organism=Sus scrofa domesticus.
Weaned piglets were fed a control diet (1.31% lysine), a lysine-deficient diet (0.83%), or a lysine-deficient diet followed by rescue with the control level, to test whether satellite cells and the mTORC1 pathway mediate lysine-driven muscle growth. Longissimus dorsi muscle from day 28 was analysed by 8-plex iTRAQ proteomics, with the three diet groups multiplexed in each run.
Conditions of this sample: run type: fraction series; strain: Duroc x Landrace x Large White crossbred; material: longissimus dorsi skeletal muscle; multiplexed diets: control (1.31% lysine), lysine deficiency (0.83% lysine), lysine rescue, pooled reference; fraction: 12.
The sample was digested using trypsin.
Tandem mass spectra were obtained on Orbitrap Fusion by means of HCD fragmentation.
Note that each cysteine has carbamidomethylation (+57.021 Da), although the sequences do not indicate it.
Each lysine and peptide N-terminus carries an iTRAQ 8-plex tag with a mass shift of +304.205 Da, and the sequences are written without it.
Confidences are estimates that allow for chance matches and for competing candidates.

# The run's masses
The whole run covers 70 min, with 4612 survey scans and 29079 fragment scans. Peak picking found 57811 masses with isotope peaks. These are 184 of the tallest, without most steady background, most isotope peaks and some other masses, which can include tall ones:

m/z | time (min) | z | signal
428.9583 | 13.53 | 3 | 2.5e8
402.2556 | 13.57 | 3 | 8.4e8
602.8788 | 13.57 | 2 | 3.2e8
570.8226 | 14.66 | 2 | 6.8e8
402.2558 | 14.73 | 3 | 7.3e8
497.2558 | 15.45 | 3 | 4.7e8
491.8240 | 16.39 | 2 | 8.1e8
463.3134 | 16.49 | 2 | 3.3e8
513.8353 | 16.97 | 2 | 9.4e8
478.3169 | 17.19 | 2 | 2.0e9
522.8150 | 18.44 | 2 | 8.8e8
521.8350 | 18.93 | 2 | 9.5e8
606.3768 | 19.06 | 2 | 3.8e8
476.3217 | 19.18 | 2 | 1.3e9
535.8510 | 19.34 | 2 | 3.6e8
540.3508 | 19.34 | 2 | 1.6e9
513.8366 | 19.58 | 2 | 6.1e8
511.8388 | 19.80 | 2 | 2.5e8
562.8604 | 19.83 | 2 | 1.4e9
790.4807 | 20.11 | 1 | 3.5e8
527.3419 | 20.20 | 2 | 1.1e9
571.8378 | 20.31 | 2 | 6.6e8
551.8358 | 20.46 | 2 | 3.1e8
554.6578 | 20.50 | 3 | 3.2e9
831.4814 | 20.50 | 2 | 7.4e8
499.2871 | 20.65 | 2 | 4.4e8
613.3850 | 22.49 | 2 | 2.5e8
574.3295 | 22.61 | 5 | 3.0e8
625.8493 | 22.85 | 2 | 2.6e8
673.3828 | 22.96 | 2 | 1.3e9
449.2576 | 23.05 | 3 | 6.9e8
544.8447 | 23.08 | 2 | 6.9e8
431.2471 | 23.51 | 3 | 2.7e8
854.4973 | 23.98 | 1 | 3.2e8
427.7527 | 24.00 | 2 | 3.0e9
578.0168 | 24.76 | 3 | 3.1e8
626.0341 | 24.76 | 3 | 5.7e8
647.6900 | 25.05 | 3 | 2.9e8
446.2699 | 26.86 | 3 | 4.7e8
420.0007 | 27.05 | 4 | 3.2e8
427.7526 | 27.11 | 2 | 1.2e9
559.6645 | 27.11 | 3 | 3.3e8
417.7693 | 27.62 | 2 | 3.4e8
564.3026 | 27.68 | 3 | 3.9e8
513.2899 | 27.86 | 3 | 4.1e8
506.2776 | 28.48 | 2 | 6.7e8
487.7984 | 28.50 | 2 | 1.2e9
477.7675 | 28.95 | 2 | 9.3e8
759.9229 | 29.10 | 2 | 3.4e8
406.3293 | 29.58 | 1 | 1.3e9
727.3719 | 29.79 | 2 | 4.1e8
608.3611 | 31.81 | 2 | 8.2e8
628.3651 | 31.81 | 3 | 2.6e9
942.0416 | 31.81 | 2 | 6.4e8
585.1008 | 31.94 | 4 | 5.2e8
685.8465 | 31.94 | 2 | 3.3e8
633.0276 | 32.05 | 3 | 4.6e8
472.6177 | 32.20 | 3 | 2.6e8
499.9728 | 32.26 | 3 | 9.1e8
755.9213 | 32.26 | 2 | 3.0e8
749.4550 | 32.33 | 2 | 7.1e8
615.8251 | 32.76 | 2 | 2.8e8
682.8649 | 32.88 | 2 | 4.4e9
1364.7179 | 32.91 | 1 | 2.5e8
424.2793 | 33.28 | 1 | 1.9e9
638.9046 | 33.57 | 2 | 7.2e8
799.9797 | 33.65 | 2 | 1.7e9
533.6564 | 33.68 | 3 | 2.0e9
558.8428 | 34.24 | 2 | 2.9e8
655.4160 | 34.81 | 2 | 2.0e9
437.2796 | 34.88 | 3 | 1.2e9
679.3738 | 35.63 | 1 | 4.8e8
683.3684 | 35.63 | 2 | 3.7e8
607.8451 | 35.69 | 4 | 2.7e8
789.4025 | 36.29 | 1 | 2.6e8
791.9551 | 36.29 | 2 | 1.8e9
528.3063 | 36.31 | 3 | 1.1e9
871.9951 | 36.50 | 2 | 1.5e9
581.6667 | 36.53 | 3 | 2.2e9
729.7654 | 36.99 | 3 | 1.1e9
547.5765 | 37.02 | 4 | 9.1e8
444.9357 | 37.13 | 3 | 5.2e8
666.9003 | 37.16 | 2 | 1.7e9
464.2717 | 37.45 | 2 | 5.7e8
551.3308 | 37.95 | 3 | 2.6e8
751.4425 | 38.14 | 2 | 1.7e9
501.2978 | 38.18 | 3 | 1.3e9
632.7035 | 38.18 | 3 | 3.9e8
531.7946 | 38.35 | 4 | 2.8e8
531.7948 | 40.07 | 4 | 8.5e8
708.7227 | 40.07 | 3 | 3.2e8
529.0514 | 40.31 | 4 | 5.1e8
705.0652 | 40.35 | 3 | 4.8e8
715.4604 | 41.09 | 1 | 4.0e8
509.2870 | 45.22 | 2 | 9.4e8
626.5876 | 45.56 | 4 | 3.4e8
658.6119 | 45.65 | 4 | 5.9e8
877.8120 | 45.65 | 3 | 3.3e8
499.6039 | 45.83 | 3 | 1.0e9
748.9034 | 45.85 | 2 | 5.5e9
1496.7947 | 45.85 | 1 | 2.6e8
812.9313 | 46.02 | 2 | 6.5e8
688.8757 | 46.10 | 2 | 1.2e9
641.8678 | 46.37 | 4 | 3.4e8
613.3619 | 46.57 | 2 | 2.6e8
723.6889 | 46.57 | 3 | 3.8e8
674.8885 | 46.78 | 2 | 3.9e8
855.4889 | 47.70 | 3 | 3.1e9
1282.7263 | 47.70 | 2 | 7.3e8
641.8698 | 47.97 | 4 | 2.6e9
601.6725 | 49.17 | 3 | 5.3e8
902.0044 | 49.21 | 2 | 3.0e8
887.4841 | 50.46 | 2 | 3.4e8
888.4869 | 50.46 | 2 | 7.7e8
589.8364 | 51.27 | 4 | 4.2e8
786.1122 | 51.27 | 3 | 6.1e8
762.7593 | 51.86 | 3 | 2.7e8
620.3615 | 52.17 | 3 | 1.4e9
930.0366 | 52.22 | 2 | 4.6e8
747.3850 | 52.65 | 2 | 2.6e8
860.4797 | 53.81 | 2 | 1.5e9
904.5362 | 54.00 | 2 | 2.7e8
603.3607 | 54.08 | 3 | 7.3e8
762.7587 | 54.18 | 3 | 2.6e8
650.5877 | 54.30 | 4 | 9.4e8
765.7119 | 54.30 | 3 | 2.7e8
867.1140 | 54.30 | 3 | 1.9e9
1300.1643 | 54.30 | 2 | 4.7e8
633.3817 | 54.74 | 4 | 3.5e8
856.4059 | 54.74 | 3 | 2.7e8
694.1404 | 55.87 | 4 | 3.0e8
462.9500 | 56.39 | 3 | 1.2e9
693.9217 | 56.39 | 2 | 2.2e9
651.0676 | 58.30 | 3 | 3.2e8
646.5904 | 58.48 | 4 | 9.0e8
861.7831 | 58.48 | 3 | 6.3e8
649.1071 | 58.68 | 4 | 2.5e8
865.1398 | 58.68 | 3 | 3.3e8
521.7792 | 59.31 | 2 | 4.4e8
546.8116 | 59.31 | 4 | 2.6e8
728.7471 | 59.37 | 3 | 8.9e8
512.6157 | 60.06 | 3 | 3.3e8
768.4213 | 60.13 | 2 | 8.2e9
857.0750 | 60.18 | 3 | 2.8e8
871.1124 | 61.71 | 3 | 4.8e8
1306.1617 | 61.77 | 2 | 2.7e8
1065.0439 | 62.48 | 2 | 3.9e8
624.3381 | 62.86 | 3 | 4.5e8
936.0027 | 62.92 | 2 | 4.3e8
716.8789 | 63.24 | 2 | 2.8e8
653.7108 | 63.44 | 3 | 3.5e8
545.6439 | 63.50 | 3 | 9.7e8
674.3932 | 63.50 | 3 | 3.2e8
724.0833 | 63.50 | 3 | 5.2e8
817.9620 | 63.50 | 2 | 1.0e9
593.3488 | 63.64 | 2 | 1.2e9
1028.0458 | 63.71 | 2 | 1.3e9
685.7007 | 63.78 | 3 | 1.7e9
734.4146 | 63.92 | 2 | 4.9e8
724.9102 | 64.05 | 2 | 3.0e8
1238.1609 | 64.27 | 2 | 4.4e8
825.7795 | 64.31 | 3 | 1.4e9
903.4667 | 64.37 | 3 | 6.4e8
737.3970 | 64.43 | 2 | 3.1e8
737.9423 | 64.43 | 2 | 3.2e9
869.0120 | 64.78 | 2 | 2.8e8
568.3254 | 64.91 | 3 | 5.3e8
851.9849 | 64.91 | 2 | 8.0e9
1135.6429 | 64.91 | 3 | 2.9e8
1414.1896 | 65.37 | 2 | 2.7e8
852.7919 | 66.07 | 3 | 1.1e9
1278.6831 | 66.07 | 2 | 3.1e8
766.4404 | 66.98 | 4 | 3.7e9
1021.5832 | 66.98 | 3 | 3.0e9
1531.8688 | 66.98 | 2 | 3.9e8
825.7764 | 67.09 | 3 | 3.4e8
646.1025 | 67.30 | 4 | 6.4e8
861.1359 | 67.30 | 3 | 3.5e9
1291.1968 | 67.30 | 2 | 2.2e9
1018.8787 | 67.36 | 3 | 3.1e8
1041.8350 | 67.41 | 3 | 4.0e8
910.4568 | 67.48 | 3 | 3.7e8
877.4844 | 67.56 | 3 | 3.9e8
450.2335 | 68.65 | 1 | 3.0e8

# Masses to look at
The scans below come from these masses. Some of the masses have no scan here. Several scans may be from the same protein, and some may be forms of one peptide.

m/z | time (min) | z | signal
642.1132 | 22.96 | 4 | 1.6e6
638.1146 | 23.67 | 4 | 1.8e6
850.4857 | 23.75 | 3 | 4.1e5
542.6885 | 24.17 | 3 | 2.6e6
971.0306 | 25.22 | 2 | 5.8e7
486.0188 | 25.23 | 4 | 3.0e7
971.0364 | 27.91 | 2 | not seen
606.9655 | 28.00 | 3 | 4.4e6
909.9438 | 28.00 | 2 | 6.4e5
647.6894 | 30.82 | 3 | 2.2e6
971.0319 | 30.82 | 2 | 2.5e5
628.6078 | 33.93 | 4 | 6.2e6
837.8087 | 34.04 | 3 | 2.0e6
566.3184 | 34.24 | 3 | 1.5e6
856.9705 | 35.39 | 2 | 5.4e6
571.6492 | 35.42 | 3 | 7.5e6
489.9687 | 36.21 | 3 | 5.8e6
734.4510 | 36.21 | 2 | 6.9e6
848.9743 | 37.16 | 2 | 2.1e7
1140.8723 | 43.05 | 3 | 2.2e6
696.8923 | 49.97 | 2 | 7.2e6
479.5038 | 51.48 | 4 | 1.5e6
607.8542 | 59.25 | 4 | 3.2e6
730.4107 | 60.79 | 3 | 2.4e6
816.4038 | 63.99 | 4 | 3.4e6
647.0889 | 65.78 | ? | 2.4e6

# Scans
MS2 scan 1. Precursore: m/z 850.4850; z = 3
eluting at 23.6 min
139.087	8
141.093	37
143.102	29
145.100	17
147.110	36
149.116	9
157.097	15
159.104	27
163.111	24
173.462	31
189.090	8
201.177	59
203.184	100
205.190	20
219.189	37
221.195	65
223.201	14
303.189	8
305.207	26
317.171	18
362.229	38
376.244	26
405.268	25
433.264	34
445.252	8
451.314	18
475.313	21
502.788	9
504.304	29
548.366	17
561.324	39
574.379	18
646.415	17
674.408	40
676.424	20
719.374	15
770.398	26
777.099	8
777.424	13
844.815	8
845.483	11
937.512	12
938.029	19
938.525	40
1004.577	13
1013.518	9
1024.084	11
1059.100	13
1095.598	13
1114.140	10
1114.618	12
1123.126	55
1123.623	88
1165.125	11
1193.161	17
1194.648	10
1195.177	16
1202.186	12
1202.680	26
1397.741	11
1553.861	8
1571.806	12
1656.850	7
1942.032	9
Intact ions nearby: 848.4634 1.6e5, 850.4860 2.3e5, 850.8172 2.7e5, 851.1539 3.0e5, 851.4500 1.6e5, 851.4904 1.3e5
First choice: GAAGLP[Oxidation]GPKGDRGDAGPK (confidence 65%); or something else (confidence 35%)
Labelled peaks: b1 = 362.229 | a2 = 405.268 | b2 = 433.264 | y1 = 451.314 | y7 2+ = 502.788 | b3 = 504.304 | y2 = 548.366 | b4 = 561.324 | a5 = 646.415 | b5 = 674.408 | y4 = 676.424 | precursor-NH3 3+ = 844.815 | b14 2+ = 937.512 | y13 2+ = 938.525 | y7 = 1004.577 | y16 2+ = 1059.100

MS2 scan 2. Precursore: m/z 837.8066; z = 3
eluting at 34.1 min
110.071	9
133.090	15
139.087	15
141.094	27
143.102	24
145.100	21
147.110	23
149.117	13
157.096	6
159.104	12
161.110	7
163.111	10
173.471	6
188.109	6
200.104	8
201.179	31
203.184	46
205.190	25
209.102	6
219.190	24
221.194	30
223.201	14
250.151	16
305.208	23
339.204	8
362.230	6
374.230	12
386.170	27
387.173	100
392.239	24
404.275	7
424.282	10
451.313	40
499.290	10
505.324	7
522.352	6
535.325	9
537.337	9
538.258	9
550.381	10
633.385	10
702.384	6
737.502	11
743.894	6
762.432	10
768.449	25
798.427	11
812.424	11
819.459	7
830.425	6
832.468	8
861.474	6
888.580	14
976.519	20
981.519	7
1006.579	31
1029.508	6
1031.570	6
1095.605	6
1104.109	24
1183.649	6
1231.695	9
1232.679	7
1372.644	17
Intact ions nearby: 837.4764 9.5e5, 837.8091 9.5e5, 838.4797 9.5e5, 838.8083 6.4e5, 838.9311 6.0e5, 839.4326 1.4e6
First choice: SLQEVDERPQHPLQVK (confidence 99%)
Labelled peaks: imm H = 110.071 | b1 = 392.239 | y1 = 451.313 | b2 = 505.324 | y2 = 550.381 | b3 = 633.385 | b10 2+ = 743.894 | b4 = 762.432 | y10 2+ = 768.449 | b11 2+ = 812.424 | y5 = 888.580 | b6 = 976.519 | b14 2+ = 981.519

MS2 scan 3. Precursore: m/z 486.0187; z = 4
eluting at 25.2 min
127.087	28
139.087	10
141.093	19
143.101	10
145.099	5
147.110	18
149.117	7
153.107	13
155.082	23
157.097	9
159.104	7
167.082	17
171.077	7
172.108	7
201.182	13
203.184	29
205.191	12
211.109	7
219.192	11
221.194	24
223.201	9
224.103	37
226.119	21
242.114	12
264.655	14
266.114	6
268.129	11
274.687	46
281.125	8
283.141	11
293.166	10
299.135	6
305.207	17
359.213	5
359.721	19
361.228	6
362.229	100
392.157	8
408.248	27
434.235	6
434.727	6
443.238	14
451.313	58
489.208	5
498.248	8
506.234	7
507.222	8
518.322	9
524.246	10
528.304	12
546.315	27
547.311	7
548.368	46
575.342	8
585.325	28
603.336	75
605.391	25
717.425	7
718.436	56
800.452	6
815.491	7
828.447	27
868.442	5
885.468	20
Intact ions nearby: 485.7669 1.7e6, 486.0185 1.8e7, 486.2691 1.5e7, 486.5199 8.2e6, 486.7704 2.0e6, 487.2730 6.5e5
First choice: GPSGPQGPSGPP[Oxidation]GPK (confidence 90%)
Labelled peaks: int(GP-CO) = 127.087 | int(GP) = 155.082 | int(P[Oxidation]G) = 171.077 | int(PP[Oxidation]) = 211.109 | int(PSG-H2O) = 224.103 | int(PQ) = 226.119 | int(PSG) = 242.114 | int(GPP[Oxidation]) = 268.129 | y2 2+ = 274.687 | int(GPQ) = 283.141 | int(GPSG) = 299.135 | y4 2+ = 359.721 | b1 = 362.229 | y5 2+ = 408.248 | y1 = 451.313 | a3 = 518.322 | int(PSGPQG) = 524.246 | b3-H2O = 528.304 | b3 = 546.315 | y2 = 548.368 | a4 = 575.342 | b4-H2O = 585.325 | b4 = 603.336 | y3 = 605.391 | y4 = 718.436 | a6 = 800.452 | y5 = 815.491 | b6 = 828.447 | b7-NH3 = 868.442 | b7 = 885.468

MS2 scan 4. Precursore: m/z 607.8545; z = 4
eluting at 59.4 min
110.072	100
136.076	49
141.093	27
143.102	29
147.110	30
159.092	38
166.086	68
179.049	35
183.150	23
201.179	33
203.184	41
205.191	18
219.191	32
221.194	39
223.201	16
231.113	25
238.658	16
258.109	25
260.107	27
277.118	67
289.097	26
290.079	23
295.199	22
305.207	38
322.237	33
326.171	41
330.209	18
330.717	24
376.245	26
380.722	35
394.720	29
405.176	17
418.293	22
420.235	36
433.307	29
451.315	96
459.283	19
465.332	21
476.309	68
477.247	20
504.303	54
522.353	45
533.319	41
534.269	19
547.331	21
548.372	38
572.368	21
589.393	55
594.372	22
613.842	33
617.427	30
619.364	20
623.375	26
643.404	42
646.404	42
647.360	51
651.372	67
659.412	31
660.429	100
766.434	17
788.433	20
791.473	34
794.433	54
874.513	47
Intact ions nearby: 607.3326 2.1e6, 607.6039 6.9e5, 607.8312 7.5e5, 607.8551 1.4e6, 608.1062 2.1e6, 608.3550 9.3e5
First choice: AQFHLPLDMVTLVHAK (confidence 99%)
Labelled peaks: imm H = 110.072 | int(PLD) = 326.171 | y3 2+ = 330.209 | b1 = 376.245 | b4 2+ = 394.720 | y1-H2O = 433.307 | y1 = 451.315 | a2 = 476.309 | b2 = 504.303 | y2 = 522.353 | b8 2+ = 613.842 | a3 = 623.375 | b3 = 651.372 | y3 = 659.412 | b4 = 788.433

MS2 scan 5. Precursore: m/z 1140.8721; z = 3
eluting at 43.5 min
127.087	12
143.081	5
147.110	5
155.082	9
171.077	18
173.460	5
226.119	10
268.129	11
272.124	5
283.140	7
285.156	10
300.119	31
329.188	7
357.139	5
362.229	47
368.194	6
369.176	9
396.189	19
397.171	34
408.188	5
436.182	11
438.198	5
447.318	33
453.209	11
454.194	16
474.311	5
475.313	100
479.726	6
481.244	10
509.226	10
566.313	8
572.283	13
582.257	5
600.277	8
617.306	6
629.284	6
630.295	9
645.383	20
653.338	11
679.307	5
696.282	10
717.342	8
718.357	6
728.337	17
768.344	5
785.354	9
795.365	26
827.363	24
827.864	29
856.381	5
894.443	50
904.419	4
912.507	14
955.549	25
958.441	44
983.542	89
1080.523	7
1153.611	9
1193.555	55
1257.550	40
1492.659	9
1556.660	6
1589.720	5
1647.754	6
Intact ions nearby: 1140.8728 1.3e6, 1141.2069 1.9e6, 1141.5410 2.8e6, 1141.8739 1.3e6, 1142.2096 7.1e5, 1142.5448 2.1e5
First choice: GLP[Oxidation]GPP[Oxidation]GAP[Oxidation]GPQGFQGPP[Oxidation]GEP[Oxidation]GEP[Oxidation]GASGPM[Oxidation]GPR (confidence 30%); or GLP[Oxidation]GPP[Oxidation]GAP[Oxidation]GPQGFQGPP[Oxidation]GEP[Oxidation]GEP[Oxidation]GASGP[Oxidation]MGPR (confidence 5%); or something else (confidence 65%)
Labelled peaks for the leading candidate: int(GP-CO) = 127.087 | int(P[Oxidation]G-CO) = 143.081 | int(GP) = 155.082 | int(P[Oxidation]G) = 171.077 | int(PQ) = 226.119 | int(P[Oxidation]GP) = 268.129 | int(GPQ) = 283.140 | int(P[Oxidation]GE) = 300.119 | y3 = 329.188 | int(GEP[Oxidation]G) = 357.139 | b1 = 362.229 | int(P[Oxidation]GPQ) = 396.189 | int(PP[Oxidation]GE) = 397.171 | int(P[Oxidation]GPP[Oxidation]G) = 438.198 | a2 = 447.318 | int(P[Oxidation]GPQG) = 453.209 | b2 = 475.313 | y10 2+ = 479.726 | int(P[Oxidation]GPQGF) = 600.277 | y13 2+ = 629.284 | y6 = 630.295 | b4 = 645.383 | y7-CH4SO = 653.338 | y7 = 717.342 | y17-CH4SO 2+ = 795.365 | y17 2+ = 827.363 | y17 2+ M+1 = 827.864 | y10-CH4SO = 894.443 | b7 = 912.507 | a8 = 955.549 | y10 = 958.441 | b8 = 983.542 | b10 = 1153.611 | y13-CH4SO = 1193.555 | y13 = 1257.550 | y16-CH4SO = 1492.659 | y16 = 1556.660 | y17-CH4SO = 1589.720

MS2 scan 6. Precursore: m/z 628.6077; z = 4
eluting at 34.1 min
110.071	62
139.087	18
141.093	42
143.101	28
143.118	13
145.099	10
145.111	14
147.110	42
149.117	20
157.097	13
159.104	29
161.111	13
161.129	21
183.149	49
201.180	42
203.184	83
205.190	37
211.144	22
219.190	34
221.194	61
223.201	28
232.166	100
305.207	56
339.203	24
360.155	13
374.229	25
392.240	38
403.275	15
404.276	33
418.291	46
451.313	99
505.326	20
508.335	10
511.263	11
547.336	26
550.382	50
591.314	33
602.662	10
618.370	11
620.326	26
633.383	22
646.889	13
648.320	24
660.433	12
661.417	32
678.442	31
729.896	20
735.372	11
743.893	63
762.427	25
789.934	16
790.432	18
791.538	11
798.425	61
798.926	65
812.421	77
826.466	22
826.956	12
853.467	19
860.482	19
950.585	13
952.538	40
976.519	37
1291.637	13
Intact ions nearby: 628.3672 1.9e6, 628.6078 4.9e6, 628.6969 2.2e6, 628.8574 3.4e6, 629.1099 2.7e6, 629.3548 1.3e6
The same neutral mass as scan 2, in a different charge state and at about the same time. Shared peaks include that scan's b2, b3, b4, b6, b10 2+, b11 2+, y1 and y2.
First choice: SLQEVDERPQHPLQVK (confidence 99%)
Labelled peaks: imm H = 110.071 | int(PLQ) = 339.203 | b1 = 392.240 | y1 = 451.313 | b2 = 505.326 | int(ERPQ) = 511.263 | y2 = 550.382 | b3 = 633.383 | y3-H2O = 660.433 | y3-NH3 = 661.417 | y3 = 678.442 | b10-NH3 2+ = 735.372 | b10 2+ = 743.893 | b4 = 762.427 | b11 2+ = 812.421 | b6 = 976.519

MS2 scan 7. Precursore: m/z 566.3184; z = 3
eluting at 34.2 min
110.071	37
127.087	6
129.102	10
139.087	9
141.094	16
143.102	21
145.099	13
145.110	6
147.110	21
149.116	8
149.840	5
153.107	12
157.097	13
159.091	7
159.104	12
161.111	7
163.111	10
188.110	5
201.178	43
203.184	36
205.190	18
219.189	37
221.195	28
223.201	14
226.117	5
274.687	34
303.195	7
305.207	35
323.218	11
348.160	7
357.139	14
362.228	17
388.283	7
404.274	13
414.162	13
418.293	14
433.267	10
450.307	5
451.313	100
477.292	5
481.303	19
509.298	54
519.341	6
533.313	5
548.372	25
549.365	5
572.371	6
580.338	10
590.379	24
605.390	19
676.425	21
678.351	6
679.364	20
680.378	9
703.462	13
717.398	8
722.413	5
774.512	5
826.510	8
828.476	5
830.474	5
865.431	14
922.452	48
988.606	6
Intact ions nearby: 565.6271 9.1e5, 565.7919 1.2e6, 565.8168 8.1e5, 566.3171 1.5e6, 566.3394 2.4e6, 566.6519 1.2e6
First choice: GFP[Oxidation]GADGVAGPK (confidence 75%); or something else (confidence 25%)
Labelled peaks: int(AGP) = 226.117 | y2 2+ = 274.687 | y3 2+ = 303.195 | int(P[Oxidation]GAD) = 357.139 | b1 = 362.228 | int(P[Oxidation]GADG) = 414.162 | y1 = 451.313 | a2 = 481.303 | b2 = 509.298 | y2 = 548.372 | y3 = 605.390 | y4 = 676.425 | b4 = 679.364 | b6 = 865.431 | b7 = 922.452

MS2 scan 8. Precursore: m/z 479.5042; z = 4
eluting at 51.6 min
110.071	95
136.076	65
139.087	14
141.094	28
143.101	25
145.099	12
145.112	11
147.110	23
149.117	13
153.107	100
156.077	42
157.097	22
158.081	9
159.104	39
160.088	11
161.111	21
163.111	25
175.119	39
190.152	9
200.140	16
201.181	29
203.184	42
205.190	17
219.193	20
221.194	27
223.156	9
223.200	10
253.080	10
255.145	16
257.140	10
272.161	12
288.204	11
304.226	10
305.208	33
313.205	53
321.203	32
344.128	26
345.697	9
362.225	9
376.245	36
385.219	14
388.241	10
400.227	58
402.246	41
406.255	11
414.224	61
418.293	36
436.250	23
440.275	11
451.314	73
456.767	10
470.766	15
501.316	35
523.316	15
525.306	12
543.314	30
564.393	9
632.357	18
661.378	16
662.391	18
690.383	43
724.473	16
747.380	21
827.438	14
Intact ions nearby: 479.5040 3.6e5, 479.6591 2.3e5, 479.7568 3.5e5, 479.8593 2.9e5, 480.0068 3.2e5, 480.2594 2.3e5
First choice: THFHLPMDMVNIR (confidence 99%)
Labelled peaks: imm H = 110.071 | y1 = 175.119 | b2 2+ = 272.161 | y2 = 288.204 | int(PMD) = 344.128 | b3 2+ = 345.697 | y3-NH3 = 385.219 | y3 = 402.246 | b1 = 406.255 | b4 2+ = 414.224 | b5 2+ = 470.766 | y4 = 501.316 | b2-H2O = 525.306 | b2 = 543.314 | y5 = 632.357 | a3 = 662.391 | b3 = 690.383 | y6 = 747.380 | b4 = 827.438

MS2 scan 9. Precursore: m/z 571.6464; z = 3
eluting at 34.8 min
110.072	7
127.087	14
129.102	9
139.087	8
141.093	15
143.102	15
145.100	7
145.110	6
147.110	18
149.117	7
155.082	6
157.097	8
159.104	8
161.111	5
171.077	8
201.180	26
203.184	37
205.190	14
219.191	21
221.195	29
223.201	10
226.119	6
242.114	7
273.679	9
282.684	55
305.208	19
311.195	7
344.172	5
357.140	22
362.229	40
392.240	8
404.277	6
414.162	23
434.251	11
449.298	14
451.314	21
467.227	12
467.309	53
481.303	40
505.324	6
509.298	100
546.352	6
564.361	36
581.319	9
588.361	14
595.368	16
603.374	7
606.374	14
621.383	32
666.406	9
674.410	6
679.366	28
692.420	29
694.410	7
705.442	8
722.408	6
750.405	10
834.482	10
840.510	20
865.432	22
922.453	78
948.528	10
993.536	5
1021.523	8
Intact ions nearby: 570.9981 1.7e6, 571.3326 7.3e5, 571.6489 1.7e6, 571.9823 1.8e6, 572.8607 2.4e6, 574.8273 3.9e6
First choice: GFP[Oxidation]GADGVAGP[Oxidation]K (confidence 75%); or something else (confidence 25%)
Labelled peaks: int(GV-CO) = 129.102 | int(GV) = 157.097 | int(P[Oxidation]G) = 171.077 | int(P[Oxidation]GA) = 242.114 | y2 2+ = 282.684 | y3 2+ = 311.195 | int(P[Oxidation]GAD) = 357.140 | b1 = 362.229 | int(P[Oxidation]GADG) = 414.162 | y1 = 451.314 | a2 = 481.303 | b2 = 509.298 | y2-H2O = 546.352 | y2 = 564.361 | y3-H2O = 603.374 | y3 = 621.383 | y4-H2O = 674.410 | b4 = 679.366 | y4 = 692.420 | a5 = 722.408 | b5 = 750.405 | b6 = 865.432 | b7 = 922.453 | b8 = 1021.523

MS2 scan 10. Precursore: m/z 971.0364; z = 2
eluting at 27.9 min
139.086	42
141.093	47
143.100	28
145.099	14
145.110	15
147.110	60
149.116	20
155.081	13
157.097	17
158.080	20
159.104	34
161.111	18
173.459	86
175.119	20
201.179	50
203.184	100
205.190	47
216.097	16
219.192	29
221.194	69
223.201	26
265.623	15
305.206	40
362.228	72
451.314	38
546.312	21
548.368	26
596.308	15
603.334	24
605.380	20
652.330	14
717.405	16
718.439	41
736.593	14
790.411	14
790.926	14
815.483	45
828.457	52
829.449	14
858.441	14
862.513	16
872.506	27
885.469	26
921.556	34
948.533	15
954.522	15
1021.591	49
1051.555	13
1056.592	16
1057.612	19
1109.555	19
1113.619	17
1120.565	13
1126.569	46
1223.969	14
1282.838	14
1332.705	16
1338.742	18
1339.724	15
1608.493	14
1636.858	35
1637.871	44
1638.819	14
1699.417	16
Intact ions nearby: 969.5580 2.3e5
Same neutral mass as scan 3, at another charge, but 3 min later. Shared peaks include scan 3's b4, b6, b7, y1, y2, y3, y4 and y5.
First choice: GPSGPQGPSGPP[Oxidation]GPK (confidence 75%); or something else (confidence 25%)
Labelled peaks: b1 = 362.228 | y1 = 451.314 | b3 = 546.312 | y2 = 548.368 | b4 = 603.334 | y3 = 605.380 | y4 = 718.439 | y14 2+ = 790.411 | y5 = 815.483 | b6 = 828.457 | y6 = 872.506 | b7 = 885.469 | b9-H2O = 1051.555 | y8 = 1056.592 | b10-NH3 = 1109.555 | y9 = 1113.619 | b10 = 1126.569 | y11 = 1338.742

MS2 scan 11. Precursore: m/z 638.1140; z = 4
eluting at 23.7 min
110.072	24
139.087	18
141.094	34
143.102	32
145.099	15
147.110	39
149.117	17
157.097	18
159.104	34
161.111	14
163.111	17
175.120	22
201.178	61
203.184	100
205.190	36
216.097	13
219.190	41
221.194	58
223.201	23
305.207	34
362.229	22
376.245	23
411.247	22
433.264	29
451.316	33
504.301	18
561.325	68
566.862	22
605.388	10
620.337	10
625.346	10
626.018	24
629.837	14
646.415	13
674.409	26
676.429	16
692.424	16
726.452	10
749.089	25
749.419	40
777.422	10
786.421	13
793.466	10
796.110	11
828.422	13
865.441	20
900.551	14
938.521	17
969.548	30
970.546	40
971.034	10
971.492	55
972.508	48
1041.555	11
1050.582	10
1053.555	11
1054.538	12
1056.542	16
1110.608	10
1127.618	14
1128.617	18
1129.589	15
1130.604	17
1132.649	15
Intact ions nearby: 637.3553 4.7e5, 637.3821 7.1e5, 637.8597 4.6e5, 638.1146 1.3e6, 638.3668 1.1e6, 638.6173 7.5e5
First choice: GAAGLP[Oxidation]GPKGDRGDAGPK (confidence 35%); or something else (confidence 65%)
Labelled peaks: b1 = 362.229 | b2 = 433.264 | y1 = 451.316 | b3 = 504.301 | b4 = 561.325 | y3 = 605.388 | b14 3+ = 625.346 | y13 3+ = 626.018 | a5 = 646.415 | b5 = 674.409 | y4 = 676.429 | y13 2+ = 938.521 | b17-NH3 2+ = 1041.555 | y16-NH3 2+ = 1050.582

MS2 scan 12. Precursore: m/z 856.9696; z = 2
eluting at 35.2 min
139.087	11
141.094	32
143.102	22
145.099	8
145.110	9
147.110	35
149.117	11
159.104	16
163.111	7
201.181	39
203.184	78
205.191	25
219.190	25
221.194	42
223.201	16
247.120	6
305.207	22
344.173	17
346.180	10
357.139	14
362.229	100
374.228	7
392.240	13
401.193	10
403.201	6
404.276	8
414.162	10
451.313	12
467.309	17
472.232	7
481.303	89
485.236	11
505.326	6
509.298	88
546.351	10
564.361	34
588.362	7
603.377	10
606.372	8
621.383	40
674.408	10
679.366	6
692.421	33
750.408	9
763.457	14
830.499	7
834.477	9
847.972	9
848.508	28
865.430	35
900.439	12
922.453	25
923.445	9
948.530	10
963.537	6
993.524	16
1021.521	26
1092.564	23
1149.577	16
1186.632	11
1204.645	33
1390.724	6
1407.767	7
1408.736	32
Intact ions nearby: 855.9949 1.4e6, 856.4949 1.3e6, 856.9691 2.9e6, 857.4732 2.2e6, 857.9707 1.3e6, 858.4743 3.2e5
First choice: GFP[Oxidation]GADGVAGP[Oxidation]K (confidence 75%); or something else (confidence 25%)
Labelled peaks: int(P[Oxidation]GAD) = 357.139 | b1 = 362.229 | int(P[Oxidation]GADG) = 414.162 | y1 = 451.313 | a2 = 481.303 | b2 = 509.298 | y2-H2O = 546.351 | y2 = 564.361 | y3-H2O = 603.377 | y3 = 621.383 | y4-H2O = 674.408 | b4 = 679.366 | y4 = 692.421 | b5 = 750.408 | precursor-H2O 2+ = 847.972 | y6 = 848.508 | b6 = 865.430 | b7 = 922.453 | y7 = 963.537 | a8 = 993.524 | b8 = 1021.521 | b9 = 1092.564 | b10 = 1149.577 | y10-H2O = 1186.632 | y10 = 1204.645

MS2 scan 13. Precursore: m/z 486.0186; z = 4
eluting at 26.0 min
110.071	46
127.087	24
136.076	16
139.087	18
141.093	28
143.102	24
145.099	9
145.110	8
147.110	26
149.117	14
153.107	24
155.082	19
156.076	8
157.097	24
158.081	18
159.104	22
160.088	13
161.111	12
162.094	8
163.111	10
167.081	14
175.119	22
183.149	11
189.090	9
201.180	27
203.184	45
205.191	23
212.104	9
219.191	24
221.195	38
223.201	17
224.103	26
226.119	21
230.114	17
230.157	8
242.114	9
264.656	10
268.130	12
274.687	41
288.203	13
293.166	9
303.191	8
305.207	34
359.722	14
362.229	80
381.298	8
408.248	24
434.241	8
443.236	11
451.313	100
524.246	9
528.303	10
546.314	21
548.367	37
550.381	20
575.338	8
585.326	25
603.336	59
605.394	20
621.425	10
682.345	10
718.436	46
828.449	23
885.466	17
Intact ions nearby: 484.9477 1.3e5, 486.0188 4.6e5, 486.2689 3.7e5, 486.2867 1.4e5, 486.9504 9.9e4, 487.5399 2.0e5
Same precursor as scan 3. The peaks in common include that scan's b7, y1, y2, y2 2+, y3, y4, y4 2+ and y5 2+.
First choice: GPSGPQGPSGPP[Oxidation]GPK (confidence 90%)
Labelled peaks: int(PSG-H2O) = 224.103 | int(PSG) = 242.114 | y2 2+ = 274.687 | y4 2+ = 359.722 | b1 = 362.229 | y5 2+ = 408.248 | y1 = 451.313 | int(PSGPQG) = 524.246 | b3-H2O = 528.303 | b3 = 546.314 | y2 = 548.367 | a4 = 575.338 | b4-H2O = 585.326 | b4 = 603.336 | y3 = 605.394 | y4 = 718.436 | b6 = 828.449 | b7 = 885.466

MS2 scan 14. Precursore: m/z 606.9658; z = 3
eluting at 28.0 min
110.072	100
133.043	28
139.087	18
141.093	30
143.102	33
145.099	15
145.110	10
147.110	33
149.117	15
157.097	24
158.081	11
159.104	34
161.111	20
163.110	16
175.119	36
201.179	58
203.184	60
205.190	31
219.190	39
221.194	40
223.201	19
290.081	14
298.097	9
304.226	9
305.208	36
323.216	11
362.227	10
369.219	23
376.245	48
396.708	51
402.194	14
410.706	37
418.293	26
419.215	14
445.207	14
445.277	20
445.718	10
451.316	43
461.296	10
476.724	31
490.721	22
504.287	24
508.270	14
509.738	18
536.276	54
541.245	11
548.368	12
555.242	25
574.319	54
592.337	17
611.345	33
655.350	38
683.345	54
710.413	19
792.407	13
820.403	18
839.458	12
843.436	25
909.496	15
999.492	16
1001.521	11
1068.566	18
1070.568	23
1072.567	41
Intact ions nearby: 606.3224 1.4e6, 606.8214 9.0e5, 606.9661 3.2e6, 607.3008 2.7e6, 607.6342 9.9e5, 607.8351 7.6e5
First choice: ACFHCEVCK (confidence 99%)
Labelled peaks: imm H = 110.072 | imm C(cam) = 133.043 | b1 = 376.245 | b4 2+ = 410.706 | y1 = 451.316 | b5 2+ = 490.721 | b2 = 536.276 | b6 2+ = 555.242 | y2 = 611.345 | a3 = 655.350 | b3 = 683.345 | y3 = 710.413 | a4 = 792.407 | b4 = 820.403 | y4 = 839.458 | y5 = 999.492

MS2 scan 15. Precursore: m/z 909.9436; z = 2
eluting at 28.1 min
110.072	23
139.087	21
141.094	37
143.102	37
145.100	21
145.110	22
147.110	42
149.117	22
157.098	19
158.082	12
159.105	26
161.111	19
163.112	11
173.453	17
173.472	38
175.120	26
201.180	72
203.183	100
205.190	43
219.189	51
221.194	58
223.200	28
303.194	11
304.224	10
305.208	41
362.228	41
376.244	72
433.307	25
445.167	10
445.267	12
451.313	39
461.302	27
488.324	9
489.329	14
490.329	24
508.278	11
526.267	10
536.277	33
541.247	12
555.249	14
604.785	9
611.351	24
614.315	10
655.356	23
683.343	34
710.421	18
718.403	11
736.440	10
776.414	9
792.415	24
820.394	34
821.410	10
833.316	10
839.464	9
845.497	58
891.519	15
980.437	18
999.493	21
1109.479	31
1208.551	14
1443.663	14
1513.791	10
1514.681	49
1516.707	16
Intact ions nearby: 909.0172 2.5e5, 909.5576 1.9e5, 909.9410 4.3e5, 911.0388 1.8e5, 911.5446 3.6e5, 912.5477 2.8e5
Same neutral mass as scan 14, at another charge and at about the same time. The peaks in common include that scan's b3, b4, b6 2+, y1, y2, y3, y4 and y5.
First choice: ACFHCEVCK (confidence 99%)
Labelled peaks: imm H = 110.072 | b1 = 376.244 | y1-H2O = 433.307 | int(CFH) = 445.167 | y1 = 451.313 | a2 = 508.278 | b2 = 536.277 | b6 2+ = 555.249 | b7 2+ = 604.785 | y2 = 611.351 | a3 = 655.356 | b3 = 683.343 | y3 = 710.421 | a4 = 792.415 | b4 = 820.394 | y4 = 839.464 | b5 = 980.437 | y5 = 999.493 | b6 = 1109.479 | b7 = 1208.551 | y8 = 1443.663

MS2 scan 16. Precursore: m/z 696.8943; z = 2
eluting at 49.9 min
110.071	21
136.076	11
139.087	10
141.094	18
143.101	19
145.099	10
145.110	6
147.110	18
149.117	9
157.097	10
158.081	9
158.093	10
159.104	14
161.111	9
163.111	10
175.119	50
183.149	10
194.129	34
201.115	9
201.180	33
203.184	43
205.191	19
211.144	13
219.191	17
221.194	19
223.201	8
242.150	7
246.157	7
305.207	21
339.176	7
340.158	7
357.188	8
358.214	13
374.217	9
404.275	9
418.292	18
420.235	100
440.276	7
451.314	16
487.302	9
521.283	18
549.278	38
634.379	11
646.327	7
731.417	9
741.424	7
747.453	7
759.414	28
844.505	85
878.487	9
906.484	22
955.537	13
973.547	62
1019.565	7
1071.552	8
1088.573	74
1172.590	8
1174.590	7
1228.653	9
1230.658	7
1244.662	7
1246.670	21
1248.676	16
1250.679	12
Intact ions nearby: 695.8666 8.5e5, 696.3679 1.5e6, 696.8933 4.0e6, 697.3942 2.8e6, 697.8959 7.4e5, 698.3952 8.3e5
First choice: DEPLFLQAR (confidence 99%)
Labelled peaks: y1-NH3 = 158.093 | y1 = 175.119 | int(PL-CO) = 183.149 | int(PL) = 211.144 | int(LQ) = 242.150 | y2 = 246.157 | y3-NH3 = 357.188 | int(PLF) = 358.214 | y3 = 374.217 | b1 = 420.235 | y4 = 487.302 | a2 = 521.283 | b2 = 549.278 | y5 = 634.379 | b3 = 646.327 | y6 = 747.453 | b4 = 759.414 | y7 = 844.505 | a5 = 878.487 | b5 = 906.484 | y8-H2O = 955.537 | y8 = 973.547 | b6 = 1019.565

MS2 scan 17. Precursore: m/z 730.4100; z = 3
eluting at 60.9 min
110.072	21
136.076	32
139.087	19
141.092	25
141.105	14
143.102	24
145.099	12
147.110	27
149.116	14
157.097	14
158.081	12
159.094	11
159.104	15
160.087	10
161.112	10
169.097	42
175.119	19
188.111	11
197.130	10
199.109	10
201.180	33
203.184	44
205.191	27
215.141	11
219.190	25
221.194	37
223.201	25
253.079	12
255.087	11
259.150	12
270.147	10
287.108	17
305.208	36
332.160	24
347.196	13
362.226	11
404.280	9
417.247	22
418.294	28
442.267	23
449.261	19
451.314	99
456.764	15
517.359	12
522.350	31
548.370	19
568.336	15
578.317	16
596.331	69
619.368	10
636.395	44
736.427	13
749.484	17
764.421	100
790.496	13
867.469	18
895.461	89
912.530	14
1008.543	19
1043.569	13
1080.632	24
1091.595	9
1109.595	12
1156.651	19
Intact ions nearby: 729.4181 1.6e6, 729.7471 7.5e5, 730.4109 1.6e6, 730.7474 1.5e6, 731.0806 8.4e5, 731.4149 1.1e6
First choice: GSFPAMITPAYLNAK (confidence 99%)
Labelled peaks: imm Y = 136.076 | int(PA) = 169.097 | int(TP) = 199.109 | int(SFP) = 332.160 | b1 = 362.226 | b2 = 449.261 | y1 = 451.314 | y2 = 522.350 | a3 = 568.336 | b3-H2O = 578.317 | b3 = 596.331 | y3-NH3 = 619.368 | y3 = 636.395 | a5 = 736.427 | y4 = 749.484 | b5 = 764.421 | a6 = 867.469 | b6 = 895.461 | y5 = 912.530 | b7 = 1008.543 | y7 = 1080.632 | b8-H2O = 1091.595 | b8 = 1109.595

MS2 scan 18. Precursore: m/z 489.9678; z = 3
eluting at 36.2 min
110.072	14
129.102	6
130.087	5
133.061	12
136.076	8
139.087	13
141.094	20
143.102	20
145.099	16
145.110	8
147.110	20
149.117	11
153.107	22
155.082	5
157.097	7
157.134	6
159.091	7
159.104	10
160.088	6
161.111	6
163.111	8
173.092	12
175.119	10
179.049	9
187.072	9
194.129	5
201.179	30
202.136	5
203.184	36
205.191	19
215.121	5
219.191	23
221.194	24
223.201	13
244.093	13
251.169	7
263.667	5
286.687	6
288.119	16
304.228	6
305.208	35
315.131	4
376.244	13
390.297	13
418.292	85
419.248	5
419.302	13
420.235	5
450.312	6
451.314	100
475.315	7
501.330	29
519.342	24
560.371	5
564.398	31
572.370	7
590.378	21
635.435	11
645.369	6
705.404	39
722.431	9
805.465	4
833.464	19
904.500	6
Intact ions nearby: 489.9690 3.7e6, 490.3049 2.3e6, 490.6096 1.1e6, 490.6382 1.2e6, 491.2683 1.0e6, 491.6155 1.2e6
First choice: ITADQALK (confidence 99%)
Labelled peaks: int(TAD) = 288.119 | a1 = 390.297 | b1 = 418.292 | y1 = 451.314 | b2-H2O = 501.330 | b2 = 519.342 | y2 = 564.398 | b3-H2O = 572.370 | b3 = 590.378 | y3 = 635.435 | b4 = 705.404 | a5 = 805.465 | b5 = 833.464 | b6 = 904.500

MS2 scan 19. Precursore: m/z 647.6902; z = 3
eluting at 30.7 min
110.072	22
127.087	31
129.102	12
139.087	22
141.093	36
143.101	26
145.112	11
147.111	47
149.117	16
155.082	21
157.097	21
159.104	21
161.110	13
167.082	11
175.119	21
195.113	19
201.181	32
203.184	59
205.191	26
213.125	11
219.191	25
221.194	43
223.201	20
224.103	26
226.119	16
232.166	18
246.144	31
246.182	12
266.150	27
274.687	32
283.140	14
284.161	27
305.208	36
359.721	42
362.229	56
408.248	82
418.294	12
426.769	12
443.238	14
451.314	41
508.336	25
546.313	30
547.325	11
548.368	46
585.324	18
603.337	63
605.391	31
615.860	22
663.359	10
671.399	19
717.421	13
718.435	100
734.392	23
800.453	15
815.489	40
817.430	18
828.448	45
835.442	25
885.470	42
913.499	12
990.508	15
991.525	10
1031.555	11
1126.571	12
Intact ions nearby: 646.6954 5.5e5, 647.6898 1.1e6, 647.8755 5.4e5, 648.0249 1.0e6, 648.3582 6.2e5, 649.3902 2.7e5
The same neutral mass as scan 3, at another charge, but 6 min later. Shared peaks include that scan's y1, y2, y2 2+, y3, y4, y4 2+, y5 and y5 2+.
First choice: GPSGPQGPSGPP[Oxidation]GPK (confidence 90%)
Labelled peaks: y2 2+ = 274.687 | int(GPQ) = 283.140 | y4 2+ = 359.721 | b1 = 362.229 | y5 2+ = 408.248 | y1 = 451.314 | b3 = 546.313 | y2 = 548.368 | b4-H2O = 585.324 | b4 = 603.337 | y3 = 605.391 | y4 = 718.435 | a6 = 800.453 | y5 = 815.489 | b6 = 828.448 | b7 = 885.470 | b10 = 1126.571

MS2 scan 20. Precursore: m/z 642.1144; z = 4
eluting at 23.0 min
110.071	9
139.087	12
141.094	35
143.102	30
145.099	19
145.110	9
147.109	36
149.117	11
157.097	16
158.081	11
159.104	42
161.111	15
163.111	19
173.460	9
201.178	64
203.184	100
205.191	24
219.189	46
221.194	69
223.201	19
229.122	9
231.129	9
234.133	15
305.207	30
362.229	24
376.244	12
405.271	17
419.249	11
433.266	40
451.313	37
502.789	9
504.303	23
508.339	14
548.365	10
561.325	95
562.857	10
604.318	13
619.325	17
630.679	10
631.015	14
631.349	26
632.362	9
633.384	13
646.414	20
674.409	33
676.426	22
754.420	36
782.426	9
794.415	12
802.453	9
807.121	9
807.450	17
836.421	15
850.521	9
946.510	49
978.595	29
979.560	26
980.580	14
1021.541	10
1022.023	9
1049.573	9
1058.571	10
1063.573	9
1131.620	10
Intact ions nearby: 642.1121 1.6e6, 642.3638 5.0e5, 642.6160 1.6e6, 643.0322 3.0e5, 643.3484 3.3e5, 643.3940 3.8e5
First choice: GAAGLP[Oxidation]GP[Oxidation]KGDRGDAGPK (confidence 70%); or something else (confidence 30%)
Labelled peaks: tag ion = 305.207 | b1 = 362.229 | a2 = 405.271 | b2 = 433.266 | y1 = 451.313 | y7 2+ = 502.789 | b3 = 504.303 | y2 = 548.365 | b4 = 561.325 | b14 3+ = 630.679 | b14 3+ M+1 = 631.015 | y13 3+ = 631.349 | a5 = 646.414 | b5 = 674.409 | y4 = 676.426 | y13 2+ = 946.510 | y16-NH3 2+ = 1058.571

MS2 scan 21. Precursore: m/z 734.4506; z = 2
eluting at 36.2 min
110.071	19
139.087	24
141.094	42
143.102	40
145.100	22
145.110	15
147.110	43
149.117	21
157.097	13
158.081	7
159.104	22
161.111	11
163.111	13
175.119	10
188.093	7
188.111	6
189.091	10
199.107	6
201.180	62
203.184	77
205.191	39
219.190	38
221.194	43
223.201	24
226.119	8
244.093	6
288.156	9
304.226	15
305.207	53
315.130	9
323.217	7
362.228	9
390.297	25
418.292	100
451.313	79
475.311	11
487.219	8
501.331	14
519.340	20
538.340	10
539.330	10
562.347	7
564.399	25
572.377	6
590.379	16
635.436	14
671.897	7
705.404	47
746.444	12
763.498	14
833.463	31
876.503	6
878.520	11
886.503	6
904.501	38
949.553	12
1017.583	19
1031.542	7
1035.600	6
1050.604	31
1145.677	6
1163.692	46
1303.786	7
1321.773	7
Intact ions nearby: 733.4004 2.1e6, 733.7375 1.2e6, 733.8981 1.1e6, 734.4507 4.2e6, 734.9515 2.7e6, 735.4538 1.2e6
Same neutral mass as scan 18, in a different charge state and at about the same time. Shared peaks include scan 18's b2, b3, b4, b5, b6, y1, y2 and y3.
First choice: ITADQALK (confidence 99%)
Labelled peaks: int(ADQ) = 315.130 | a1 = 390.297 | b1 = 418.292 | y1 = 451.313 | b2-H2O = 501.331 | b2 = 519.340 | y2 = 564.399 | b3 = 590.379 | y3 = 635.436 | b4 = 705.404 | y4 = 763.498 | b5 = 833.463 | a6 = 876.503 | y5 = 878.520 | b6 = 904.501 | y6 = 949.553 | b7 = 1017.583 | y7 = 1050.604

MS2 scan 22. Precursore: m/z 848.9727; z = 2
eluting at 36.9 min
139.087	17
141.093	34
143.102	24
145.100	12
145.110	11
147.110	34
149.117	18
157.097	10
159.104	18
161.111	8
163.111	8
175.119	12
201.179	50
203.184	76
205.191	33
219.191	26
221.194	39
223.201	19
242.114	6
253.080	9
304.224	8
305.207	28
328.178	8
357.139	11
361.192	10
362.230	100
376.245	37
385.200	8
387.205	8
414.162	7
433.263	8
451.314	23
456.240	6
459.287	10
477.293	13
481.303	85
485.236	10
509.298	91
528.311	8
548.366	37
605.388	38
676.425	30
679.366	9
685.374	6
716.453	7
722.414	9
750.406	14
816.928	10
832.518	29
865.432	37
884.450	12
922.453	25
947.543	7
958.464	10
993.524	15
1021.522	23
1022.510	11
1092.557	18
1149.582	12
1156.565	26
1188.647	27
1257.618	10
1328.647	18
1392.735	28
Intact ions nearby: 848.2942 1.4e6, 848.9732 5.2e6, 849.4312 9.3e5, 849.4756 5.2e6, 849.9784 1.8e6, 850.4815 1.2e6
First choice: GFP[Oxidation]GADGVAGPK (confidence 75%); or something else (confidence 25%)
Labelled peaks: int(GV) = 157.097 | int(P[Oxidation]GA) = 242.114 | int(P[Oxidation]GAD) = 357.139 | b1 = 362.230 | int(P[Oxidation]GADG) = 414.162 | y1 = 451.314 | a2 = 481.303 | b2 = 509.298 | y2 = 548.366 | y3 = 605.388 | y4 = 676.425 | b4 = 679.366 | a5 = 722.414 | b5 = 750.406 | y6 = 832.518 | b6 = 865.432 | b7 = 922.453 | y7 = 947.543 | a8 = 993.524 | b8 = 1021.522 | b9 = 1092.557 | b10 = 1149.582 | y10 = 1188.647

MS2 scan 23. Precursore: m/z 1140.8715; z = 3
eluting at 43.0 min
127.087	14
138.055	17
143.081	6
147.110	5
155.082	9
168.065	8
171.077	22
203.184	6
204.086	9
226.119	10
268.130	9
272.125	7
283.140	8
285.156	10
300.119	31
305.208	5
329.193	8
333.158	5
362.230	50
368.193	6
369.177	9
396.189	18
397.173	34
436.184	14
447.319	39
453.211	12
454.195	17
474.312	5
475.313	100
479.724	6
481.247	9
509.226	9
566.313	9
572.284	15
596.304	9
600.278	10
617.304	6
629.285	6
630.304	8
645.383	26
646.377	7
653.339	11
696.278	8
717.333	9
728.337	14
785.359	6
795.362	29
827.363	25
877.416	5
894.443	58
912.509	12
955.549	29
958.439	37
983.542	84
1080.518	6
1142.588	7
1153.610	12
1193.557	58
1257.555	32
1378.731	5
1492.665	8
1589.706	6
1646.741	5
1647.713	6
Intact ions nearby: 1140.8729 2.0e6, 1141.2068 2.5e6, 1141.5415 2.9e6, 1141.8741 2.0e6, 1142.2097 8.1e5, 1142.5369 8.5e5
First choice: GLP[Oxidation]GPP[Oxidation]GAP[Oxidation]GPQGFQGPP[Oxidation]GEP[Oxidation]GEP[Oxidation]GASGPM[Oxidation]GPR (confidence 35%); or something else (confidence 65%)
Labelled peaks: int(GP-CO) = 127.087 | int(P[Oxidation]G-CO) = 143.081 | int(GP) = 155.082 | int(P[Oxidation]G) = 171.077 | int(PQ) = 226.119 | int(P[Oxidation]GP) = 268.130 | int(GPQ) = 283.140 | int(P[Oxidation]GE) = 300.119 | y3 = 329.193 | int(QGF) = 333.158 | b1 = 362.230 | int(P[Oxidation]GPQ) = 396.189 | int(PP[Oxidation]GE) = 397.173 | a2 = 447.319 | int(P[Oxidation]GPQG) = 453.211 | b2 = 475.313 | y10 2+ = 479.724 | int(P[Oxidation]GPQGF) = 600.278 | y13 2+ = 629.285 | y6 = 630.304 | b4 = 645.383 | y7-CH4SO = 653.339 | y7 = 717.333 | y17-CH4SO 2+ = 795.362 | y17 2+ = 827.363 | y10-CH4SO = 894.443 | b7 = 912.509 | a8 = 955.549 | y10 = 958.439 | b8 = 983.542 | b10 = 1153.610 | y13-CH4SO = 1193.557 | y13 = 1257.555 | b12 = 1378.731 | y16-CH4SO = 1492.665 | y18-CH4SO = 1646.741

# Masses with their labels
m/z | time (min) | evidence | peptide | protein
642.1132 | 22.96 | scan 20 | GAAGLP[Oxidation]GP[Oxidation]KGDRGDAGPK (uncertain) | COL1A1, if the peptide is right
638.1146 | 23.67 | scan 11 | GAAGLP[Oxidation]GPKGDRGDAGPK (only a guess) | COL1A1, if the peptide is right
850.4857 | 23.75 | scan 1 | GAAGLP[Oxidation]GPKGDRGDAGPK (uncertain) | COL1A1, if the peptide is right
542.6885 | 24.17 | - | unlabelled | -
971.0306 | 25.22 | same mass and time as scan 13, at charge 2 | GPSGPQGPSGPP[Oxidation]GPK | COL1A1
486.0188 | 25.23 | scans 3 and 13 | GPSGPQGPSGPP[Oxidation]GPK | COL1A1
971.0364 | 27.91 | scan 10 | GPSGPQGPSGPP[Oxidation]GPK (uncertain) | COL1A1, if the peptide is right
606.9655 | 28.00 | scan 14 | ACFHCEVCK | NRAP
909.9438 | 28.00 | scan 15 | ACFHCEVCK | NRAP
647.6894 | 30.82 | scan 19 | GPSGPQGPSGPP[Oxidation]GPK | COL1A1
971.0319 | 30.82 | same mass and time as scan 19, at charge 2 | GPSGPQGPSGPP[Oxidation]GPK | COL1A1
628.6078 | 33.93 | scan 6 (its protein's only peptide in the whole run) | SLQEVDERPQHPLQVK | PEBP1 (rests on one peptide)
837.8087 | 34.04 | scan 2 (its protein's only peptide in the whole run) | SLQEVDERPQHPLQVK | PEBP1 (rests on one peptide)
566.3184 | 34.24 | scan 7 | GFP[Oxidation]GADGVAGPK (uncertain) | COL1A1, if the peptide is right
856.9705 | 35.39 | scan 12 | GFP[Oxidation]GADGVAGP[Oxidation]K (uncertain) | COL1A1, if the peptide is right
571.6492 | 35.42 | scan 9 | GFP[Oxidation]GADGVAGP[Oxidation]K (uncertain) | COL1A1, if the peptide is right
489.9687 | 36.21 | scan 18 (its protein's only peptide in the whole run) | ITADQALK | CAMK2G (rests on one peptide)
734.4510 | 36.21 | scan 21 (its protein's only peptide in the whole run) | ITADQALK | CAMK2G (rests on one peptide)
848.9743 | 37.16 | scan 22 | GFP[Oxidation]GADGVAGPK (uncertain) | COL1A1, if the peptide is right
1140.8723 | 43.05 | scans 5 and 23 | GLP[Oxidation]GPP[Oxidation]GAP[Oxidation]GPQGFQGPP[Oxidation]GEP[Oxidation]GEP[Oxidation]GASGPM[Oxidation]GPR (only a guess) | COL1A1, if the peptide is right
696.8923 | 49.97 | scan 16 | DEPLFLQAR | NRAP
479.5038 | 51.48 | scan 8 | THFHLPMDMVNIR | NRAP
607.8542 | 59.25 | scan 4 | AQFHLPLDMVTLVHAK | NRAP
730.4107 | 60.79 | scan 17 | GSFPAMITPAYLNAK | NRAP
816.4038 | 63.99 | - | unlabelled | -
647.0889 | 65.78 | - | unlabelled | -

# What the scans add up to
- Scans 4, 8, 14, 15, 16 and 17: 5 peptides of Nebulin-related-anchoring protein (NRAP, A0A8D1FTZ5). These scans cover residues 29-37, 308-322, 625-637, 766-774 and 1111-1126 of its 1739 residues.